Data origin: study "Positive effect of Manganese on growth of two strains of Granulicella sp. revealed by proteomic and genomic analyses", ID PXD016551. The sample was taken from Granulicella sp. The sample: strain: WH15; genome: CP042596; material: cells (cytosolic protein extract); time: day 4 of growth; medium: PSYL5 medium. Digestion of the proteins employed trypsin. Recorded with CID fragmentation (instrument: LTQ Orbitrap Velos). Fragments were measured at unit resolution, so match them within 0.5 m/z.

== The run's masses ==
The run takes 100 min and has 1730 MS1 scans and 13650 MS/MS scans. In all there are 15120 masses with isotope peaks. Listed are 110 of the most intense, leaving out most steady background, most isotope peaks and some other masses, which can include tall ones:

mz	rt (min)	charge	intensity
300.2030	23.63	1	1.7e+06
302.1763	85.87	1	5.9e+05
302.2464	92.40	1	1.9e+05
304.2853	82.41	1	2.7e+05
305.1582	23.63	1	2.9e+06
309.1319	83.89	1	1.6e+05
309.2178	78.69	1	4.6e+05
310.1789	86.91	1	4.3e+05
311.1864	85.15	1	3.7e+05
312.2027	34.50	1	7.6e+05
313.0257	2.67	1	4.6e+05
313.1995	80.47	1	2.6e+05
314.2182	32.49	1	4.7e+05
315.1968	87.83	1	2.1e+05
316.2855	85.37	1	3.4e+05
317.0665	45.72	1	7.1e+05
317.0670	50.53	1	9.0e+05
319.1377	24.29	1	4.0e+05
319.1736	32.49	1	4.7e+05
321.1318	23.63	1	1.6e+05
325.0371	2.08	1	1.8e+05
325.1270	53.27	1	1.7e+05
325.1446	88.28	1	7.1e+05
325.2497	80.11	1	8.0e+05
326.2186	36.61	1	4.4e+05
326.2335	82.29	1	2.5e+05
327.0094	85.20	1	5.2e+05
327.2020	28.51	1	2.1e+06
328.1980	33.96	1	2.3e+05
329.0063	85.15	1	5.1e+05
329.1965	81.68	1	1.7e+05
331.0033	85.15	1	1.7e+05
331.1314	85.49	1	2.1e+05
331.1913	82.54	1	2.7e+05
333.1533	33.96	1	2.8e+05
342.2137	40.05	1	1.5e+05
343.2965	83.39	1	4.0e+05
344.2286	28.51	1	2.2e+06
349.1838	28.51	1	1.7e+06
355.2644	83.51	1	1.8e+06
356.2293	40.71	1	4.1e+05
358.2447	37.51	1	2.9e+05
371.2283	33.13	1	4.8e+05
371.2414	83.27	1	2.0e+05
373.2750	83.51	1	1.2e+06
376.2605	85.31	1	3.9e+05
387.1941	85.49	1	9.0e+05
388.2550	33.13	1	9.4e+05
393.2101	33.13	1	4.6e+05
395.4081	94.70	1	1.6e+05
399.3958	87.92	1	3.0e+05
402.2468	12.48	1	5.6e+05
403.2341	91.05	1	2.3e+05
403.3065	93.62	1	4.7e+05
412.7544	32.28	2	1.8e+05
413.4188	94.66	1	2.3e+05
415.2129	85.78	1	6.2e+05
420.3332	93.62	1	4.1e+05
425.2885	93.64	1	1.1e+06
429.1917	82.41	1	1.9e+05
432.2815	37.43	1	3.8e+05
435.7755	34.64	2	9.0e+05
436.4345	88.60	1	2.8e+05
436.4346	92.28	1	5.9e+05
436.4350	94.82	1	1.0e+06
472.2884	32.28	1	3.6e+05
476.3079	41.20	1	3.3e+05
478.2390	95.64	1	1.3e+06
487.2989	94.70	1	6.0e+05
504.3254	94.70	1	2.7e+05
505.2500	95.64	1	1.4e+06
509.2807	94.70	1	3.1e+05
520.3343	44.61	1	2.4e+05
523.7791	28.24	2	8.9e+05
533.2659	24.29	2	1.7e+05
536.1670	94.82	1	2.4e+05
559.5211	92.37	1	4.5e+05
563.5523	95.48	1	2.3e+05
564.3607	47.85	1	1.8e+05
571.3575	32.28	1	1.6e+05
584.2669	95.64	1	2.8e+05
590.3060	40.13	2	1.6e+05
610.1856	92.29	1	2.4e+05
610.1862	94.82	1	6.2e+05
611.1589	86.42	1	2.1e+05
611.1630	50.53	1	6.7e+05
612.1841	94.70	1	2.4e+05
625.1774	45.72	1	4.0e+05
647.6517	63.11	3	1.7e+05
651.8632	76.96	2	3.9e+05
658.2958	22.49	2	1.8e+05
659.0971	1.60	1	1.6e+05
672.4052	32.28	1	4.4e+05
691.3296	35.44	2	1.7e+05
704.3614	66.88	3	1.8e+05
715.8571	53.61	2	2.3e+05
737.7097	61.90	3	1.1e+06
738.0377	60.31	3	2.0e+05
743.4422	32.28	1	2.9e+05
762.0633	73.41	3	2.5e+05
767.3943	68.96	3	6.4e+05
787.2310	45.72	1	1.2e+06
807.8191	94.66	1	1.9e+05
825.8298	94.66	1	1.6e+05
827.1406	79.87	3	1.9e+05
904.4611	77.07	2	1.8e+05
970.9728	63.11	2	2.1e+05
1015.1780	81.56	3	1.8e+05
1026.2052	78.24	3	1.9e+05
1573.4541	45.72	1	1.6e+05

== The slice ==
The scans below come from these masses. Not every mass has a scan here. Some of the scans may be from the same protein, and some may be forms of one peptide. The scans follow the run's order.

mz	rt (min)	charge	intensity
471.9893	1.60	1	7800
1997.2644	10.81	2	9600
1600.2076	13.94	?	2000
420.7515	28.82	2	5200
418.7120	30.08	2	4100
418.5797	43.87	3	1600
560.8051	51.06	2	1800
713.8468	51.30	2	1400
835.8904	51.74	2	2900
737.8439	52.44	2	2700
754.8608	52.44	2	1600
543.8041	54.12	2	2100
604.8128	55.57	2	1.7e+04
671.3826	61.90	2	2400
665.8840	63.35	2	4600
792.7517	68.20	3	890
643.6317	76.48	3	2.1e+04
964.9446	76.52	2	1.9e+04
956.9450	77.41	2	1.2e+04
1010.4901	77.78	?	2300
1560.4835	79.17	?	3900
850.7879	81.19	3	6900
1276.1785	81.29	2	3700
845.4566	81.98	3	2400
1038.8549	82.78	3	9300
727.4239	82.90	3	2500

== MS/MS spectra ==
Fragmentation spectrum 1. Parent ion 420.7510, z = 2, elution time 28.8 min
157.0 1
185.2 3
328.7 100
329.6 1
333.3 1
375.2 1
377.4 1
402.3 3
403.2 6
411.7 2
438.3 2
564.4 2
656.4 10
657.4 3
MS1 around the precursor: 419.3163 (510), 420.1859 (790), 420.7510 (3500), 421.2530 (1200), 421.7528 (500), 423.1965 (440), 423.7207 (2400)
Peak assignments: b2+ at 185.2; y6++ at 328.7; y3+ at 403.2; b5+ at 438.3; y6+ at 656.4; y6+ M+1 at 657.4
ID: LAPGVIDR 90%

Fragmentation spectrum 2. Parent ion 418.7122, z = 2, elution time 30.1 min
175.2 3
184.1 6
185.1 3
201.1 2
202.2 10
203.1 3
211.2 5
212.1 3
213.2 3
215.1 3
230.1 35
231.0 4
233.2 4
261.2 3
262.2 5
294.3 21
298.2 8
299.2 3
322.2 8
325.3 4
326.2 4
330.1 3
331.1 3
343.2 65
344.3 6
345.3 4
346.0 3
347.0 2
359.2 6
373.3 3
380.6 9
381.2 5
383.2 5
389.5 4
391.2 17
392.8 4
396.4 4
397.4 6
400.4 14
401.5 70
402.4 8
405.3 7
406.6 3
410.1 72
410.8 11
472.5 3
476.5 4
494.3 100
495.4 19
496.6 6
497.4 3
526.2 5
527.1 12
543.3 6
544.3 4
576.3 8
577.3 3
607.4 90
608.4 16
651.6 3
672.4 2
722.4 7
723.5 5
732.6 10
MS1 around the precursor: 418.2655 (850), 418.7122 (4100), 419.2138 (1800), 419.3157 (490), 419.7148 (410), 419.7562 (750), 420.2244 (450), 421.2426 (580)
Peak assignments: a2+ at 202.2; b2+ at 230.1; y2+ at 294.3; b3-NH3+ at 326.2; b3+ at 343.2; y3-H2O+ at 405.3; prec-H2O++ at 410.1; y4+ at 494.3; y4+ M+1 at 495.4; b5+ at 543.3; y5+ at 607.4; y5+ M+1 at 608.4; b6-H2O+ at 672.4; y6+ at 722.4
ID: NDIAEFK 70% or another sequence or form 30%

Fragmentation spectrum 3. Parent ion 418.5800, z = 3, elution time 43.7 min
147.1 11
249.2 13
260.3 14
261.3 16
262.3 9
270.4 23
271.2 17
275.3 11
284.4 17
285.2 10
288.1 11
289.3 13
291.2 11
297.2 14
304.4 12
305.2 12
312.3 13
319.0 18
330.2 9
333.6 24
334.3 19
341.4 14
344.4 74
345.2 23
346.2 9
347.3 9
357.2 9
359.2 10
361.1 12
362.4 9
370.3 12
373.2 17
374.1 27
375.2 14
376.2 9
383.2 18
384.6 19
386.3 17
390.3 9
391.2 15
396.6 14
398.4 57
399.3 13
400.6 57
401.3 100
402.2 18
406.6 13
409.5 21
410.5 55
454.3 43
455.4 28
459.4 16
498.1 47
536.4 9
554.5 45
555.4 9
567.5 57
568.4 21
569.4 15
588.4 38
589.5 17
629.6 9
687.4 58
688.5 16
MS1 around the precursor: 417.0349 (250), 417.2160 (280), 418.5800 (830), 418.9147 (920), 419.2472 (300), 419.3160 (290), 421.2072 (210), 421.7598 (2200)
Peak assignments: y1+ at 147.1; y2+ at 260.3; b5++ at 284.4; y6++ at 344.4; b3+ at 383.2; b7++ at 398.4; y7++ at 400.6; b4+ at 454.3; y4+ at 459.4; b9++ at 498.1; b10++ at 554.5; b5+ at 567.5; b5+ M+1 at 568.4; y5+ at 588.4; y5+ M+1 at 589.5; y6+ at 687.4; y6+ M+1 at 688.5
ID: RPEAIVEQAIK 98%

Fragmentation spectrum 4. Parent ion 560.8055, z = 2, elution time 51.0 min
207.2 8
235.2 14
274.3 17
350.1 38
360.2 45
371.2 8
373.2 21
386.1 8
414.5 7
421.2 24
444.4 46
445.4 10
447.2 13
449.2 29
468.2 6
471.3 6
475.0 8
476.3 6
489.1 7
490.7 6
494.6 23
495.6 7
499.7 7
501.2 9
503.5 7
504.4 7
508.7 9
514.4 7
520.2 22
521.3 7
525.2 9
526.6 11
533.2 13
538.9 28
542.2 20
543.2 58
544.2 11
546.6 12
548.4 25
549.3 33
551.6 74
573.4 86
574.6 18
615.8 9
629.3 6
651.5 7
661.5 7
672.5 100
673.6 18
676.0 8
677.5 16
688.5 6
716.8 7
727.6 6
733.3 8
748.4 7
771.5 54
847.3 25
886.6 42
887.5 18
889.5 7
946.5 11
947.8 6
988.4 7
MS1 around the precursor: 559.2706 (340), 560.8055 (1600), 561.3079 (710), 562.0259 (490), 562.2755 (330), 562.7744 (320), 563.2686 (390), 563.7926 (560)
Peak assignments: a2+ at 207.2; b2+ at 235.2; y2+ at 274.3; b3+ at 350.1; y3+ at 373.2; a4+ at 421.2; y4+ at 444.4; y4+ M+1 at 445.4; b4+ at 449.2; b5+ at 548.4; prec-H2O++ at 551.6; y5+ at 573.4; y5+ M+1 at 574.6; y6+ at 672.5; y6+ M+1 at 673.6; b6+ at 677.5; b7+ at 748.4; y7+ at 771.5; b8+ at 847.3; y8+ at 886.6; y8+ M+1 at 887.5; b9+ at 946.5
ID: AYDVVEAVVR 99%

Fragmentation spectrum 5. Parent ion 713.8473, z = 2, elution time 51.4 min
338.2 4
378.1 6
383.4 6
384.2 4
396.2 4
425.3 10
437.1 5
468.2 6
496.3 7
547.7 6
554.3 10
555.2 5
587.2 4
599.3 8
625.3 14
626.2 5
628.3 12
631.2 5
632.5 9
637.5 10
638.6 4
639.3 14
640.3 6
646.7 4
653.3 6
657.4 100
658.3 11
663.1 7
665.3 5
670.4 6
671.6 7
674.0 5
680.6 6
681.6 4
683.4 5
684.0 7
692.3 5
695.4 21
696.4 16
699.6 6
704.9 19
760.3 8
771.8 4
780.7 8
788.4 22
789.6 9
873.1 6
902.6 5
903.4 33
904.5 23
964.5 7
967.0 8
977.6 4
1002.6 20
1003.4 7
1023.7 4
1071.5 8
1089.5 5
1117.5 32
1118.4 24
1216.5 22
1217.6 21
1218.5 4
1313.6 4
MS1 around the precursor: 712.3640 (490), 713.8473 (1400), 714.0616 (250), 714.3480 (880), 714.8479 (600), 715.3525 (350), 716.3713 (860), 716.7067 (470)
Peak assignments: y2+ at 338.2; b4+ at 425.3; a5+ at 496.3; y4+ at 554.3; y4+ M+1 at 555.2; y5+ at 625.3; y5+ M+1 at 626.2; b6+ at 639.3; b6+ M+1 at 640.3; y11++ at 657.4; prec-H2O++ at 704.9; y6+ at 788.4; y6+ M+1 at 789.6; y7+ at 903.4; y7+ M+1 at 904.5; y8+ at 1002.6; y8+ M+1 at 1003.4; b10-H2O+ at 1071.5; b10+ at 1089.5; y9+ at 1117.5; y9+ M+1 at 1118.4; y10+ at 1216.5; y10+ M+1 at 1217.6; y11+ at 1313.6
ID: LPVDVDYASEYR 99%

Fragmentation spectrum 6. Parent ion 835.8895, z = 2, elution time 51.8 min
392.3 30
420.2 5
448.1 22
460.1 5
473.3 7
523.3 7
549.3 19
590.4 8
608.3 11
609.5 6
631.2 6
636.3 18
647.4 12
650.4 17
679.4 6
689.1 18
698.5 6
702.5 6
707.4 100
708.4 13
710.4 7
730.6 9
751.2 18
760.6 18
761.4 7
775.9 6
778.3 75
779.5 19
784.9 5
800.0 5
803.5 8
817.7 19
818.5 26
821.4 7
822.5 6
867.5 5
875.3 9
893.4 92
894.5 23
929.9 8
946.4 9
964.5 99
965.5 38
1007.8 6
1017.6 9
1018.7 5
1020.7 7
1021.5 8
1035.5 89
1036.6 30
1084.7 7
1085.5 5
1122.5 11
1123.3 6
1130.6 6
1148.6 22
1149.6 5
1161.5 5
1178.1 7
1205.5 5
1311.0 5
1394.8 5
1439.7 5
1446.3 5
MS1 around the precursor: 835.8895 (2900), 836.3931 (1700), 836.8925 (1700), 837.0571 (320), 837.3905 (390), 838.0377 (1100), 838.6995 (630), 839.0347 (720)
Peak assignments: -
ID: no peptide assigned

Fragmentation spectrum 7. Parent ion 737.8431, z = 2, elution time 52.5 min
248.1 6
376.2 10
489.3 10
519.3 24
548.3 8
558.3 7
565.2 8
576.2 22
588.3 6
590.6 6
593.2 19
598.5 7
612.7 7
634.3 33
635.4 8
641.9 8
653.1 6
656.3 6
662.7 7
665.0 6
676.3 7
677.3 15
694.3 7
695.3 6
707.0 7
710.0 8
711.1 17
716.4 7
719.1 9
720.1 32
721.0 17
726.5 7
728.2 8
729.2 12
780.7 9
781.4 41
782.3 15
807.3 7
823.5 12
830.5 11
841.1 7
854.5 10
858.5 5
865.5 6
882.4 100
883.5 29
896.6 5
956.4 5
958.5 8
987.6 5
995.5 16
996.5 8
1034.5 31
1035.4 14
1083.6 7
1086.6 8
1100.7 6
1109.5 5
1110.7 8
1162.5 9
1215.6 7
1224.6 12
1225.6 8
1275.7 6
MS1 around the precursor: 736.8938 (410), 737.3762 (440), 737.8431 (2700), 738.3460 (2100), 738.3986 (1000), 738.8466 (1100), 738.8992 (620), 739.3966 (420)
Peak assignments: y9-H2O++ at 489.3; y5+ at 519.3; a5+ at 565.2; b5-NH3+ at 576.2; b5+ at 593.2; y6+ at 634.3; y6+ M+1 at 635.4; b6-H2O+ at 676.3; b6-NH3+ at 677.3; b6+ at 694.3; prec-H2O++ at 729.2; y7+ at 781.4; y7+ M+1 at 782.3; b7-H2O+ at 823.5; y8+ at 882.4; y8+ M+1 at 883.5; b8+ at 956.4; y9+ at 995.5; b10-NH3+ at 1083.6; y10+ at 1109.5; y11+ at 1224.6; y11+ M+1 at 1225.6
ID: SYDNLTFDGSSIR 99%

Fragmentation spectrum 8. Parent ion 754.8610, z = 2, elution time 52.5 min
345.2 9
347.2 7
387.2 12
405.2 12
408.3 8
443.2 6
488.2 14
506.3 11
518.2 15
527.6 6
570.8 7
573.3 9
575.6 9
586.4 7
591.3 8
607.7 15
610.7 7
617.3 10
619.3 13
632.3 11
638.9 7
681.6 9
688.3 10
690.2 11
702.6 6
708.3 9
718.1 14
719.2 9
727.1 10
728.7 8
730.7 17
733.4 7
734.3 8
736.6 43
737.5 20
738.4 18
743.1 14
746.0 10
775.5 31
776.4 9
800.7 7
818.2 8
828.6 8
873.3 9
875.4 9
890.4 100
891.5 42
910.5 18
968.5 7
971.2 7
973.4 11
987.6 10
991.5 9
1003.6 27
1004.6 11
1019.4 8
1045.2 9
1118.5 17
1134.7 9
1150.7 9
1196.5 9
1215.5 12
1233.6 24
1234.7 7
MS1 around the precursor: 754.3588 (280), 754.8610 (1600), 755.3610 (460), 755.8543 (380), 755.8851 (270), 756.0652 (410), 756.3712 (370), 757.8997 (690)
Peak assignments: b5-H2O+ at 488.2; b5+ at 506.3; y4+ at 518.2; a6+ at 591.3; y5+ at 617.3; b6+ at 619.3; y13++ at 681.6; b7+ at 734.3; prec-H2O++ at 746.0; y7+ at 775.5; y7+ M+1 at 776.4; y8+ at 890.4; y8+ M+1 at 891.5; b10-H2O+ at 973.4; b10+ at 991.5; y9+ at 1003.6; y9+ M+1 at 1004.6; y10+ at 1118.5; y11-H2O+ at 1215.5; y11+ at 1233.6; y11+ M+1 at 1234.7
ID: FGADDIDGTVVEE[Methyl]K 40% or FGADDIDGTVVE[Methyl]EK 40% or another sequence or form 20%
The doubt is over which residue is modified.

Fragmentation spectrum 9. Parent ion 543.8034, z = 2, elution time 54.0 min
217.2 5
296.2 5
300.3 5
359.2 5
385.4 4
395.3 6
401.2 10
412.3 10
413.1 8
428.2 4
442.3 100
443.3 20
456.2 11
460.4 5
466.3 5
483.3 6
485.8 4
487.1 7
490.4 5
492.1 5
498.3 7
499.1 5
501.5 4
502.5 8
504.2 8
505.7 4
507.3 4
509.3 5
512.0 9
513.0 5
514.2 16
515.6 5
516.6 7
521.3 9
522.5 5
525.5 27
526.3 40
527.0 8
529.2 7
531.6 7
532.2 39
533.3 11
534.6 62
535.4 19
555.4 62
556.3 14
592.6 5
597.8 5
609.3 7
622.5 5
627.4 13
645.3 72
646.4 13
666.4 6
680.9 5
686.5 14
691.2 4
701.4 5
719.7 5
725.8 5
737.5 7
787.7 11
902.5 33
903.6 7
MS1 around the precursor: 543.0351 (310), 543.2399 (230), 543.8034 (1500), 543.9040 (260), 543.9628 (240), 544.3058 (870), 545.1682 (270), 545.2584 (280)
Peak assignments: b3+ at 300.3; b4+ at 401.2; y4+ at 442.3; y4+ M+1 at 443.3; b5-H2O+ at 514.2; b5+ at 532.2; b5+ M+1 at 533.3; prec-H2O++ at 534.6; y5+ at 555.4; y5+ M+1 at 556.3; b6-H2O+ at 627.4; b6+ at 645.3; b6+ M+1 at 646.4; y6+ at 686.5; y7+ at 787.7; y8+ at 902.5; y8+ M+1 at 903.6
ID: AIDTMIPIGR 99%

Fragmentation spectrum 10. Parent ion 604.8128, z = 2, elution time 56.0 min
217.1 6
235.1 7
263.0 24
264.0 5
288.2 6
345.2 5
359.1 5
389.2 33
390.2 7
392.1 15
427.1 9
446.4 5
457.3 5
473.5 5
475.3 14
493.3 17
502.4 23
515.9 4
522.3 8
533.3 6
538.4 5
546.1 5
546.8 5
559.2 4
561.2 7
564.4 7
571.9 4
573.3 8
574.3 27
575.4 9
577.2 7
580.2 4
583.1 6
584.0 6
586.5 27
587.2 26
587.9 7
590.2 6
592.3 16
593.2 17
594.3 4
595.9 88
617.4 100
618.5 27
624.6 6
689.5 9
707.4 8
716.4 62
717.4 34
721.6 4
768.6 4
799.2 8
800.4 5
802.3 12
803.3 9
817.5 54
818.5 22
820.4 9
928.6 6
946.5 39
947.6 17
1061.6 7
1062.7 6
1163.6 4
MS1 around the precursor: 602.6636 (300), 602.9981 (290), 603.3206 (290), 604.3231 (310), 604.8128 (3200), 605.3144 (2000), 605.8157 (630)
Peak assignments: a2+ at 235.1; b2+ at 263.0; y2+ at 288.2; y3+ at 389.2; y3+ M+1 at 390.2; b3+ at 392.1; b4-H2O+ at 475.3; b4+ at 493.3; y4+ at 502.4; b5-H2O+ at 574.3; b5-H2O+ M+1 at 575.4; b5+ at 592.3; prec-H2O++ at 595.9; y5+ at 617.4; y5+ M+1 at 618.5; b6+ at 707.4; y6+ at 716.4; y6+ M+1 at 717.4; b7-H2O+ at 802.3; y7+ at 817.5; y7+ M+1 at 818.5; b7+ at 820.4; y8-H2O+ at 928.6; y8+ at 946.5; y8+ M+1 at 947.6; y9+ at 1061.6; y9+ M+1 at 1062.7
ID: FDETVDLTLR 60% or FDETVDITLR 35%
Mass alone cannot separate the I and L versions.

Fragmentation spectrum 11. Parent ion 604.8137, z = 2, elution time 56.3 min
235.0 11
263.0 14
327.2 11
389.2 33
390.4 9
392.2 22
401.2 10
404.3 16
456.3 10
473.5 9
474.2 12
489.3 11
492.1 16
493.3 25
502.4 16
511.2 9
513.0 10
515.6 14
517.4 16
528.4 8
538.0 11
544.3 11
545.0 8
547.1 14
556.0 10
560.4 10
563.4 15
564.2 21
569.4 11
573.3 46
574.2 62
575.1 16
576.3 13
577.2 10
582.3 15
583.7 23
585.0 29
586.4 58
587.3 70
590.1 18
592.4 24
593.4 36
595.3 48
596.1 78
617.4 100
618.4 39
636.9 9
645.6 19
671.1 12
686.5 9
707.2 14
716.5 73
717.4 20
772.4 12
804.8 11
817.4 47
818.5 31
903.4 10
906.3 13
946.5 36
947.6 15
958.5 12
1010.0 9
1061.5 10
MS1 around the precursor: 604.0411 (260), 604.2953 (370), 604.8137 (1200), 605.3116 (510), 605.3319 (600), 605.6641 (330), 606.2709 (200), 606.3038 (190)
Peak assignments: b2+ at 263.0; y3+ at 389.2; y3+ M+1 at 390.4; b3+ at 392.2; b4+ at 493.3; y4+ at 502.4; b5+ at 592.4; prec-H2O++ at 596.1; y5+ at 617.4; y5+ M+1 at 618.4; y6+ at 716.5; y6+ M+1 at 717.4; y7+ at 817.4; y7+ M+1 at 818.5; b8-H2O+ at 903.4; y8+ at 946.5; y8+ M+1 at 947.6; y9+ at 1061.5
ID: FDETVDLTLR 60% or FDETVDITLR 35%
Mass alone cannot separate the I and L versions.

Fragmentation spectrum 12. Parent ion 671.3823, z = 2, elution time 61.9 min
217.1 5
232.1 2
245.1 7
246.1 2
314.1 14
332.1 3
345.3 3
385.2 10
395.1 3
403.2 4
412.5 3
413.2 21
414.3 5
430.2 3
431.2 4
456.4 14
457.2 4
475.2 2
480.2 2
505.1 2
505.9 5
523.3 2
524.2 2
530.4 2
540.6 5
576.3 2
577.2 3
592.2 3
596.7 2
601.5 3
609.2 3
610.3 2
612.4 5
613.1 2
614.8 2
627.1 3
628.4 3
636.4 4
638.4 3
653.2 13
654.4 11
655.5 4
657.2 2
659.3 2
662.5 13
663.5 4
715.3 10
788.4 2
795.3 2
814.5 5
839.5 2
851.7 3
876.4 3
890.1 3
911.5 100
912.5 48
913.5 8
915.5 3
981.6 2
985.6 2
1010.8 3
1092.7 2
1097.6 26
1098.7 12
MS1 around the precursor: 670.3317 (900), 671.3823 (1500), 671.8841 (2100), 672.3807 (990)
Peak assignments: a2+ at 217.1; y2+ at 232.1; b2+ at 245.1; b3-H2O+ at 314.1; b3+ at 332.1; y3+ at 345.3; a4+ at 403.2; b4-H2O+ at 413.2; b4-H2O+ M+1 at 414.3; b4+ at 431.2; y9++ at 456.4; y10++ at 505.9; y12++ at 614.8; prec-H2O++ at 662.5; y7+ at 715.3; b8-H2O+ at 795.3; y8+ at 814.5; y9+ at 911.5; y9+ M+1 at 912.5; y11+ at 1097.6; y11+ M+1 at 1098.7
ID: IMSVPVGEALIGR 99%

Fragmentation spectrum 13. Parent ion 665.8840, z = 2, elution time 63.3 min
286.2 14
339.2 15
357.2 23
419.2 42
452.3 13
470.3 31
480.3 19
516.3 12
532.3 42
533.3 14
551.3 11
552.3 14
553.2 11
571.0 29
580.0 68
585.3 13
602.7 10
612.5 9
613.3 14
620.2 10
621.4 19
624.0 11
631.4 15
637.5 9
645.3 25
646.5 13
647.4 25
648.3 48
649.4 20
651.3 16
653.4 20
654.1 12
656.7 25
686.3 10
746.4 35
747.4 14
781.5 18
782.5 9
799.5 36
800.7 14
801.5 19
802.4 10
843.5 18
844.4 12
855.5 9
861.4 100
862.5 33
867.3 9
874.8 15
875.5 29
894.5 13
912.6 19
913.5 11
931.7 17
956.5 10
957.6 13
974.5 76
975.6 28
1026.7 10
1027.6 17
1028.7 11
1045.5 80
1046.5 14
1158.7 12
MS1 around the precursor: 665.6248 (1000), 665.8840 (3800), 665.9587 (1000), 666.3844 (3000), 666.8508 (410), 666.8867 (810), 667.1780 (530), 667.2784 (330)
Peak assignments: b3+ at 286.2; b4-H2O+ at 339.2; b4+ at 357.2; y4+ at 419.2; b5-H2O+ at 452.3; b5+ at 470.3; y5+ at 532.3; y5+ M+1 at 533.3; y11++ at 580.0; b6+ at 585.3; y6+ at 645.3; b7+ at 686.3; y7+ at 746.4; y7+ M+1 at 747.4; b8-H2O+ at 781.5; b8-H2O+ M+1 at 782.5; b8+ at 799.5; y8-H2O+ at 843.5; y8+ at 861.4; y8+ M+1 at 862.5; b9-H2O+ at 894.5; b9+ at 912.6; b9+ M+1 at 913.5; y9-H2O+ at 956.5; y9+ at 974.5; y9+ M+1 at 975.6; y10+ at 1045.5; y10+ M+1 at 1046.5; y11+ at 1158.7
ID: TAIALDTIINSAK 99%

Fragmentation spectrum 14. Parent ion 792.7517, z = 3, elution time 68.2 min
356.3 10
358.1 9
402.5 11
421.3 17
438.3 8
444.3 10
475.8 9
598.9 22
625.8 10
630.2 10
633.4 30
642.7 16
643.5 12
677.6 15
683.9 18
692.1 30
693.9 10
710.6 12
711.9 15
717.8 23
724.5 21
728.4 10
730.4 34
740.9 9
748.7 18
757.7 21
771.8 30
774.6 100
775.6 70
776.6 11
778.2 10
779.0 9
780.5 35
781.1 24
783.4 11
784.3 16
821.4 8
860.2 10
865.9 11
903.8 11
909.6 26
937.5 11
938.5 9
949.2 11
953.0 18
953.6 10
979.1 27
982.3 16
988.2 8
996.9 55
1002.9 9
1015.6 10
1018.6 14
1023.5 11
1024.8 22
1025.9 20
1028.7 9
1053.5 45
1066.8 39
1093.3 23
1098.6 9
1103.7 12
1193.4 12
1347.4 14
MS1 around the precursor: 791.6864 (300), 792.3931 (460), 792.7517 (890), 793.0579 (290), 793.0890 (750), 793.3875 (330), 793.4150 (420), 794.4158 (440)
Peak assignments: -
ID: none found

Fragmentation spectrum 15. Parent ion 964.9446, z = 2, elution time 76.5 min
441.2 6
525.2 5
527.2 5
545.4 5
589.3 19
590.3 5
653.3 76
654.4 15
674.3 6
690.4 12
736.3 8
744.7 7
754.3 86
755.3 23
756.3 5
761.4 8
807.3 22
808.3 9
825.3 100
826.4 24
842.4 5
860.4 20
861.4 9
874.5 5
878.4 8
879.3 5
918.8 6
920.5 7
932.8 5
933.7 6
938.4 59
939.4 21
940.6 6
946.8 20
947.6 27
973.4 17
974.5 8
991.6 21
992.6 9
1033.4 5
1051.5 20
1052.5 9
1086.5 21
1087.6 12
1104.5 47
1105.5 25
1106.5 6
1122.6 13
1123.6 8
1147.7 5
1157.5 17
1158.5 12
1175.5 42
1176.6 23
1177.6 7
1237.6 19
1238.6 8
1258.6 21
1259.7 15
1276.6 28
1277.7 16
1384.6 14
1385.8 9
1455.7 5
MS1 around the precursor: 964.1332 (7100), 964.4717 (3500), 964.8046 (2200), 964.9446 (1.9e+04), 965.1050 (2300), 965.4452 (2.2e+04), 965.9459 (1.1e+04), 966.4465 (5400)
Peak assignments: y3+ at 441.2; b5-H2O+ at 527.2; b5+ at 545.4; y5+ at 653.3; y5+ M+1 at 654.4; b6-H2O+ at 674.3; y6-H2O+ at 736.3; y6+ at 754.3; y6+ M+1 at 755.3; b7+ at 807.3; y7+ at 825.3; y7+ M+1 at 826.4; b8-H2O+ at 860.4; b8-H2O+ M+1 at 861.4; b8+ at 878.4; b8+ M+1 at 879.3; y8-H2O+ at 920.5; y8+ at 938.4; y8+ M+1 at 939.4; b9-H2O+ at 973.4; b9-H2O+ M+1 at 974.5; b9+ at 991.6; b9+ M+1 at 992.6; y9-H2O+ at 1033.4; y9+ at 1051.5; y9+ M+1 at 1052.5; b10-H2O+ at 1086.5; b10-H2O+ M+1 at 1087.6; b10+ at 1104.5; y10+ at 1122.6; y10+ M+1 at 1123.6; b11-H2O+ at 1157.5; b11-H2O+ M+1 at 1158.5; b11+ at 1175.5; b11+ M+1 at 1176.6; y11+ at 1237.6; y11+ M+1 at 1238.6; b12-H2O+ at 1258.6; b12-H2O+ M+1 at 1259.7; b12+ at 1276.6; b12+ M+1 at 1277.7; y12+ at 1384.6; y13+ at 1455.7
ID: EGWTAFDALIATPDM[Oxidation]M[Oxidation]K 99%

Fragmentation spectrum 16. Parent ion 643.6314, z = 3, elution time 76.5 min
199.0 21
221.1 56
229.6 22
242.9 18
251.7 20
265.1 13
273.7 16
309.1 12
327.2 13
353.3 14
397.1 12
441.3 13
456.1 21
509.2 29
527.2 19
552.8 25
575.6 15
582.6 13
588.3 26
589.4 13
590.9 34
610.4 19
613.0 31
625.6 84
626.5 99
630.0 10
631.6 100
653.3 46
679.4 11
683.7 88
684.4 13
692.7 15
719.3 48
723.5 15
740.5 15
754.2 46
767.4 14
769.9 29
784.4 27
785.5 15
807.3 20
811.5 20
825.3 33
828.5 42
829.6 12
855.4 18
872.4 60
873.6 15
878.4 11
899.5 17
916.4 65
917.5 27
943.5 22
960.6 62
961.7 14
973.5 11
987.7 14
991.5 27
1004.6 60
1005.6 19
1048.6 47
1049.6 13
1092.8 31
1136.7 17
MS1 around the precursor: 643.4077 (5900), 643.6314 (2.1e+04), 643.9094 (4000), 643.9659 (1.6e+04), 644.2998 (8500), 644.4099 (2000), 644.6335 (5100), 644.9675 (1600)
The same neutral mass as scan 15, in a different charge state and at about the same time. Shared peaks include that scan's b7+, b8+, b9+, y3+, y5+, y6+ and y7+.
Peak assignments: y3++ at 221.1; y5++ at 327.2; y3+ at 441.3; b5-H2O+ at 527.2; b10++ or y10-H2O++ at 552.8; b11++ at 588.3; b12-H2O++ at 630.0; y5+ at 653.3; y12++ at 692.7; y6+ at 754.2; b7+ at 807.3; y7+ at 825.3; b8+ at 878.4; b9+ at 991.5
ID: EGWTAFDALIATPDM[Oxidation]M[Oxidation]K 99%

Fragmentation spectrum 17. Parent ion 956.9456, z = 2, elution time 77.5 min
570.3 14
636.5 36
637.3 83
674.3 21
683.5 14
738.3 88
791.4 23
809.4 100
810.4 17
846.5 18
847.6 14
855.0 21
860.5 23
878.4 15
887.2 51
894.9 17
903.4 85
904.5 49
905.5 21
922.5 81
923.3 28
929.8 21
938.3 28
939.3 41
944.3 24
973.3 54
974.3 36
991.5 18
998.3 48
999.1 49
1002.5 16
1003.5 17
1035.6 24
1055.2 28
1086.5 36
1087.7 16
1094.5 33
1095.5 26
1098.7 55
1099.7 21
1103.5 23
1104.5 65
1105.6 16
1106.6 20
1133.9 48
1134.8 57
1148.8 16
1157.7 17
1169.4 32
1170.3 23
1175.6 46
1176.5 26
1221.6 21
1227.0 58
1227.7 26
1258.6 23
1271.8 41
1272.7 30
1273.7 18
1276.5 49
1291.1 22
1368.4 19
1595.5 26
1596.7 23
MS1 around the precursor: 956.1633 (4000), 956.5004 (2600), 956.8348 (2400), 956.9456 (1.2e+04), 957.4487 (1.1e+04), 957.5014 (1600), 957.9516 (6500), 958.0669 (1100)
Against scan 16, the neutral mass is about 16.00 Da lighter. The peaks in common include scan 16's b8+ and b9+. Shifted by that mass: scan 16's y5+ to 637.3, y6+ to 738.3, y7+ to 809.4.
Peak assignments: y5+ at 637.3; b6-H2O+ at 674.3; y6+ at 738.3; y7-H2O+ at 791.4; y7+ at 809.4; y7+ M+1 at 810.4; b8+ at 878.4; y8+ at 922.5; y8+ M+1 at 923.3; b9+ at 991.5; y9+ at 1035.6; b10-H2O+ at 1086.5; b10+ at 1104.5; b10+ M+1 at 1105.6; y10+ at 1106.6; b11+ at 1175.6; b11+ M+1 at 1176.5; y11+ at 1221.6; b12-H2O+ at 1258.6; b12+ at 1276.5
ID: EGWTAFDALIATPDMM[Oxidation]K 60% or EGWTAFDALIATPDM[Oxidation]MK 40%
The doubt is over which residue is modified.

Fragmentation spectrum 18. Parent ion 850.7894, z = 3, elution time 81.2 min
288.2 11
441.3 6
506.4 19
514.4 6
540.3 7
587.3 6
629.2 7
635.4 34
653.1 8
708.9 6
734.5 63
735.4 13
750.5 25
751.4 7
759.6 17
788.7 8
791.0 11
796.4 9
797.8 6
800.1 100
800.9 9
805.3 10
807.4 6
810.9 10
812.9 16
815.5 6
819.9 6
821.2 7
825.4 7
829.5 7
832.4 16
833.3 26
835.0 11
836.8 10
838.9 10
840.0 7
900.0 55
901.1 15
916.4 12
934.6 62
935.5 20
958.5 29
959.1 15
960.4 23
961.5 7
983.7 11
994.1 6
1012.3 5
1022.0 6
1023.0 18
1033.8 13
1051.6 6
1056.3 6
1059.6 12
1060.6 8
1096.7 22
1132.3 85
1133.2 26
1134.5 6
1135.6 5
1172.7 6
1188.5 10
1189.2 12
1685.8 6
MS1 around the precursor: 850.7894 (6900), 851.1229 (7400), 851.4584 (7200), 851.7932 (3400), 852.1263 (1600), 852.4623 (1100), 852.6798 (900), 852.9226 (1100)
Peak assignments: y2+ at 288.2; y4+ at 506.4; y5+ at 635.4; b15++ at 708.9; y6+ at 734.5; y6+ M+1 at 735.4; b16-H2O++ at 750.5; b16++ at 759.6; y14++ at 796.4; b17-H2O++ at 800.1; y7-H2O+ at 829.5; b19-H2O++ at 900.0; y8+ at 934.6; y8+ M+1 at 935.5; b20++ at 958.5; b11+ at 960.4; b11+ M+1 at 961.5; b21++ at 1023.0; y9+ at 1033.8; b12+ at 1059.6; b12+ M+1 at 1060.6; b22++ at 1096.7; b23++ at 1132.3; b13+ at 1172.7
ID: AGTM[Oxidation]LGSGGIVVLDETVSIVEFALR 90%

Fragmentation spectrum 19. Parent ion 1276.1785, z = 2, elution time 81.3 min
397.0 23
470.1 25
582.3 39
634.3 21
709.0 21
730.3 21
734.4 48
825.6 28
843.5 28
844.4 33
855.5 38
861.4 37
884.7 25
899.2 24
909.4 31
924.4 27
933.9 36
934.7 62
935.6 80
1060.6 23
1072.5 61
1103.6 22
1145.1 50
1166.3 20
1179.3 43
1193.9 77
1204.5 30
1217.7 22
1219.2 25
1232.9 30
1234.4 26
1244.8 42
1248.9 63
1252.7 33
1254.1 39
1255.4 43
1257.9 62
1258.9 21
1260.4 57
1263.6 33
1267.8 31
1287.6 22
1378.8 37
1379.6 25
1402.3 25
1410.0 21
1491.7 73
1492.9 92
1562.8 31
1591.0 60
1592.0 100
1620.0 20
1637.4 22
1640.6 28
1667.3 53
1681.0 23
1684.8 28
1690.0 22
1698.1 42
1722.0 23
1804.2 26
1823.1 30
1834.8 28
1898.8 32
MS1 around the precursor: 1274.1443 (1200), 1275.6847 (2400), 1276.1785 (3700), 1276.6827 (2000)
Peak assignments: b7+ at 634.3; b9-H2O+ at 730.3; y6+ at 734.4; b10-H2O+ at 843.5; b10+ at 861.4; y8+ at 934.7; y11+ at 1263.6; b14+ at 1287.6; y12+ at 1378.8; y13+ at 1491.7; y14+ at 1591.0; y15+ at 1690.0
ID: AGTM[Oxidation]LGSGGIVVLDETVSIVEFALR picked at isotope +1 90%

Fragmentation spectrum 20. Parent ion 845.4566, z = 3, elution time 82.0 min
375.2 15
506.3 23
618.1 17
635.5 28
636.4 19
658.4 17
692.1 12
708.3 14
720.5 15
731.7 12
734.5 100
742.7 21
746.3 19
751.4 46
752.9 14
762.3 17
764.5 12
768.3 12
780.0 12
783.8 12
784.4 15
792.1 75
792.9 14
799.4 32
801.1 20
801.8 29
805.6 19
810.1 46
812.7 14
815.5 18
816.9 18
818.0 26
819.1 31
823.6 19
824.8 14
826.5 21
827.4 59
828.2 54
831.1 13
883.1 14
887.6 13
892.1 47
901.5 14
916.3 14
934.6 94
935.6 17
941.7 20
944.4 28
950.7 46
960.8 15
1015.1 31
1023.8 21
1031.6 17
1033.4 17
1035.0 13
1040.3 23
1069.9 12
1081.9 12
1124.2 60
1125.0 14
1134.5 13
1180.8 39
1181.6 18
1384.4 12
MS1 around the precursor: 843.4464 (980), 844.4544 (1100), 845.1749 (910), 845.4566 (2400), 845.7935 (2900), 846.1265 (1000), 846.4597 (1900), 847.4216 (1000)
Compared with scan 18, this peptide measures about 16.00 Da lighter. Recurring here: scan 18's y4+, y5+, y6+ and y8+. Shifted by that mass, divided by the ion's charge: scan 18's b11+ to 944.4, b16++ to 751.4, b20++ to 950.7, b21++ to 1015.1, b23++ to 1124.2.
Peak assignments: y4+ at 506.3; y5+ at 635.5; b15-H2O++ at 692.1; y6+ at 734.5; b16-H2O++ at 742.7; b16++ at 751.4; b17-H2O++ at 792.1; b17++ at 801.1; b10-H2O+ at 827.4; b19-H2O++ at 892.1; y8+ at 934.6; y8+ M+1 at 935.6; b20-H2O++ at 941.7; b11+ at 944.4; b20++ at 950.7; b21++ at 1015.1; b23++ at 1124.2; y10+ at 1134.5; b24++ at 1180.8
ID: AGTMLGSGGIVVLDETVSIVEFALR 90%

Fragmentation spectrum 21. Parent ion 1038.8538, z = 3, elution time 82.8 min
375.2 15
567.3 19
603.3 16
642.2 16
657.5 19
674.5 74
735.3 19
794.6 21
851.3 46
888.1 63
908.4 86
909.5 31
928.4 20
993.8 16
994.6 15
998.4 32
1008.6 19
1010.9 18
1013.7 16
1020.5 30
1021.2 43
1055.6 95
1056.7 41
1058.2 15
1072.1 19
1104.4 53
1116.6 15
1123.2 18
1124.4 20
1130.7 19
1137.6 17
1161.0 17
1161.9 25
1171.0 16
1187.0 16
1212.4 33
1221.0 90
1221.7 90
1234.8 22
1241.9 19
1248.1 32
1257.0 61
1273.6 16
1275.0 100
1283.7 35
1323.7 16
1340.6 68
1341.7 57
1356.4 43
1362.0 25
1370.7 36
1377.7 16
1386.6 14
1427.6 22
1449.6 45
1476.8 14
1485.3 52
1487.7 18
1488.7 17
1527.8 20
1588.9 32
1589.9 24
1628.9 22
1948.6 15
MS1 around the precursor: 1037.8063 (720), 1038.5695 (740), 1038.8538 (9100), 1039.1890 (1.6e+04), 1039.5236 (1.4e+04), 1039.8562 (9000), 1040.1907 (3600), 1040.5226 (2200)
Peak assignments: -
ID: unidentified

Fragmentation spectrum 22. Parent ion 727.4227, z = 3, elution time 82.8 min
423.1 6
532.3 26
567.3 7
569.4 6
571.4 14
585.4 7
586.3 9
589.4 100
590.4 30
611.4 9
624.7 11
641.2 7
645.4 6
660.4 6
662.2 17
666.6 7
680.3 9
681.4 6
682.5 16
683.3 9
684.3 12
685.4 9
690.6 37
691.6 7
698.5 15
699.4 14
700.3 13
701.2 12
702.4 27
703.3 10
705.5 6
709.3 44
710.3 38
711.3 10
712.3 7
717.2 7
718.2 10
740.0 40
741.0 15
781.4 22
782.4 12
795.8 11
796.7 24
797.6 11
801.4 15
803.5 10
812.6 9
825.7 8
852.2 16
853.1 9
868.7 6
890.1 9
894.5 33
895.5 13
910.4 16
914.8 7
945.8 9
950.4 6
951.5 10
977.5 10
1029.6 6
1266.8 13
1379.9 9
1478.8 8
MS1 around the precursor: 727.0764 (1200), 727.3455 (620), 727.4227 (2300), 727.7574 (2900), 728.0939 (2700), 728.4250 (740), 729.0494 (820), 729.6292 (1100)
Peak assignments: y4+ at 532.3; b12-H2O++ at 567.3; y5+ at 589.4; y5+ M+1 at 590.4; b6+ at 611.4; b7+ at 682.5; b7+ M+1 at 683.3; y6-H2O+ at 684.3; b14++ at 690.6; y6+ at 702.4; y6+ M+1 at 703.3; b15++ at 740.0; b8+ at 781.4; b8+ M+1 at 782.4; b16++ at 796.7; y7+ at 801.4; b9+ at 894.5; b9+ M+1 at 895.5; b10+ at 951.5; y19++ at 977.5; y9+ at 1029.6; b13+ at 1266.8; b14+ at 1379.9; b15+ at 1478.8
ID: LLADVVAVIGSIDIVLGEIDR 99%

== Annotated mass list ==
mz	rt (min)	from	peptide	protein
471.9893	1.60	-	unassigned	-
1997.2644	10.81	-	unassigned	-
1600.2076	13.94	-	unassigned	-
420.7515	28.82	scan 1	LAPGVIDR	atpA
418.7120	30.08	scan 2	NDIAEFK (uncertain)	Myo-inositol-1-phosphate synthase (A0A7W8E3W0), if the peptide is right
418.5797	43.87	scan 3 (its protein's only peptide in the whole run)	RPEAIVEQAIK	rplM (rests on one peptide)
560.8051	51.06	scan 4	AYDVVEAVVR	Dissimilatory sulfite reductase (A0A4Q0SZJ8)
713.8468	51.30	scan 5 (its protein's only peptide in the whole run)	LPVDVDYASEYR	glmS (rests on one peptide)
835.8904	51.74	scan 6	unassigned	-
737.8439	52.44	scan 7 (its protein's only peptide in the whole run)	SYDNLTFDGSSIR	Glutamine synthetase (A0A4Q0SYR8) (rests on one peptide)
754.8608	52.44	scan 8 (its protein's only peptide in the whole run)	FGADDIDGTVVEE[Methyl]K (only a guess)	mqnE, if the peptide is right (rests on one peptide)
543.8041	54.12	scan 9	AIDTMIPIGR	atpA
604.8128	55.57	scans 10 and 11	FDETVDLTLR (I or L uncertain)	rplA
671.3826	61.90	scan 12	IMSVPVGEALIGR	atpA
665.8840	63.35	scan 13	TAIALDTIINSAK	atpA
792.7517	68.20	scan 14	unassigned	-
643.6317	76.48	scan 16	EGWTAFDALIATPDM[Oxidation]M[Oxidation]K	rplA
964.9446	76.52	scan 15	EGWTAFDALIATPDM[Oxidation]M[Oxidation]K	rplA
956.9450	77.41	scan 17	EGWTAFDALIATPDMM[Oxidation]K (site uncertain)	rplA
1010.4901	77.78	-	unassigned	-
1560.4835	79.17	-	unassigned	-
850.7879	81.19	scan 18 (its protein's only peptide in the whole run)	AGTM[Oxidation]LGSGGIVVLDETVSIVEFALR	NADH-quinone oxidoreductase subunit F (A0A7W7ZFL5) (rests on one peptide)
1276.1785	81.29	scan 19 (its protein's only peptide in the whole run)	AGTM[Oxidation]LGSGGIVVLDETVSIVEFALR picked at isotope +1	NADH-quinone oxidoreductase subunit F (A0A7W7ZFL5) (rests on one peptide)
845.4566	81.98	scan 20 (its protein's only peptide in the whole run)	AGTMLGSGGIVVLDETVSIVEFALR	NADH-quinone oxidoreductase subunit F (A0A7W7ZFL5) (rests on one peptide)
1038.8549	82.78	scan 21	unassigned	-
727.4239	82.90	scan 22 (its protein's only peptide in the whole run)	LLADVVAVIGSIDIVLGEIDR	nuoD (rests on one peptide)

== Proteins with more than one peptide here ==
- Scans 1, 9, 12 and 13: 4 peptides of ATP synthase subunit alpha (atpA, A0A7W7Z9Q5, Granulicella aggregans). These scans cover residues 95-107, 133-140, 153-162 and 177-189 of its 516 residues.
- Scans 10, 11, 15, 16 and 17: 2 peptides of Large ribosomal subunit protein uL1 (rplA, A0A4Q0T3A1, Granulicella sibirica). These scans cover residues 38-47 and 107-123 of its 236 residues.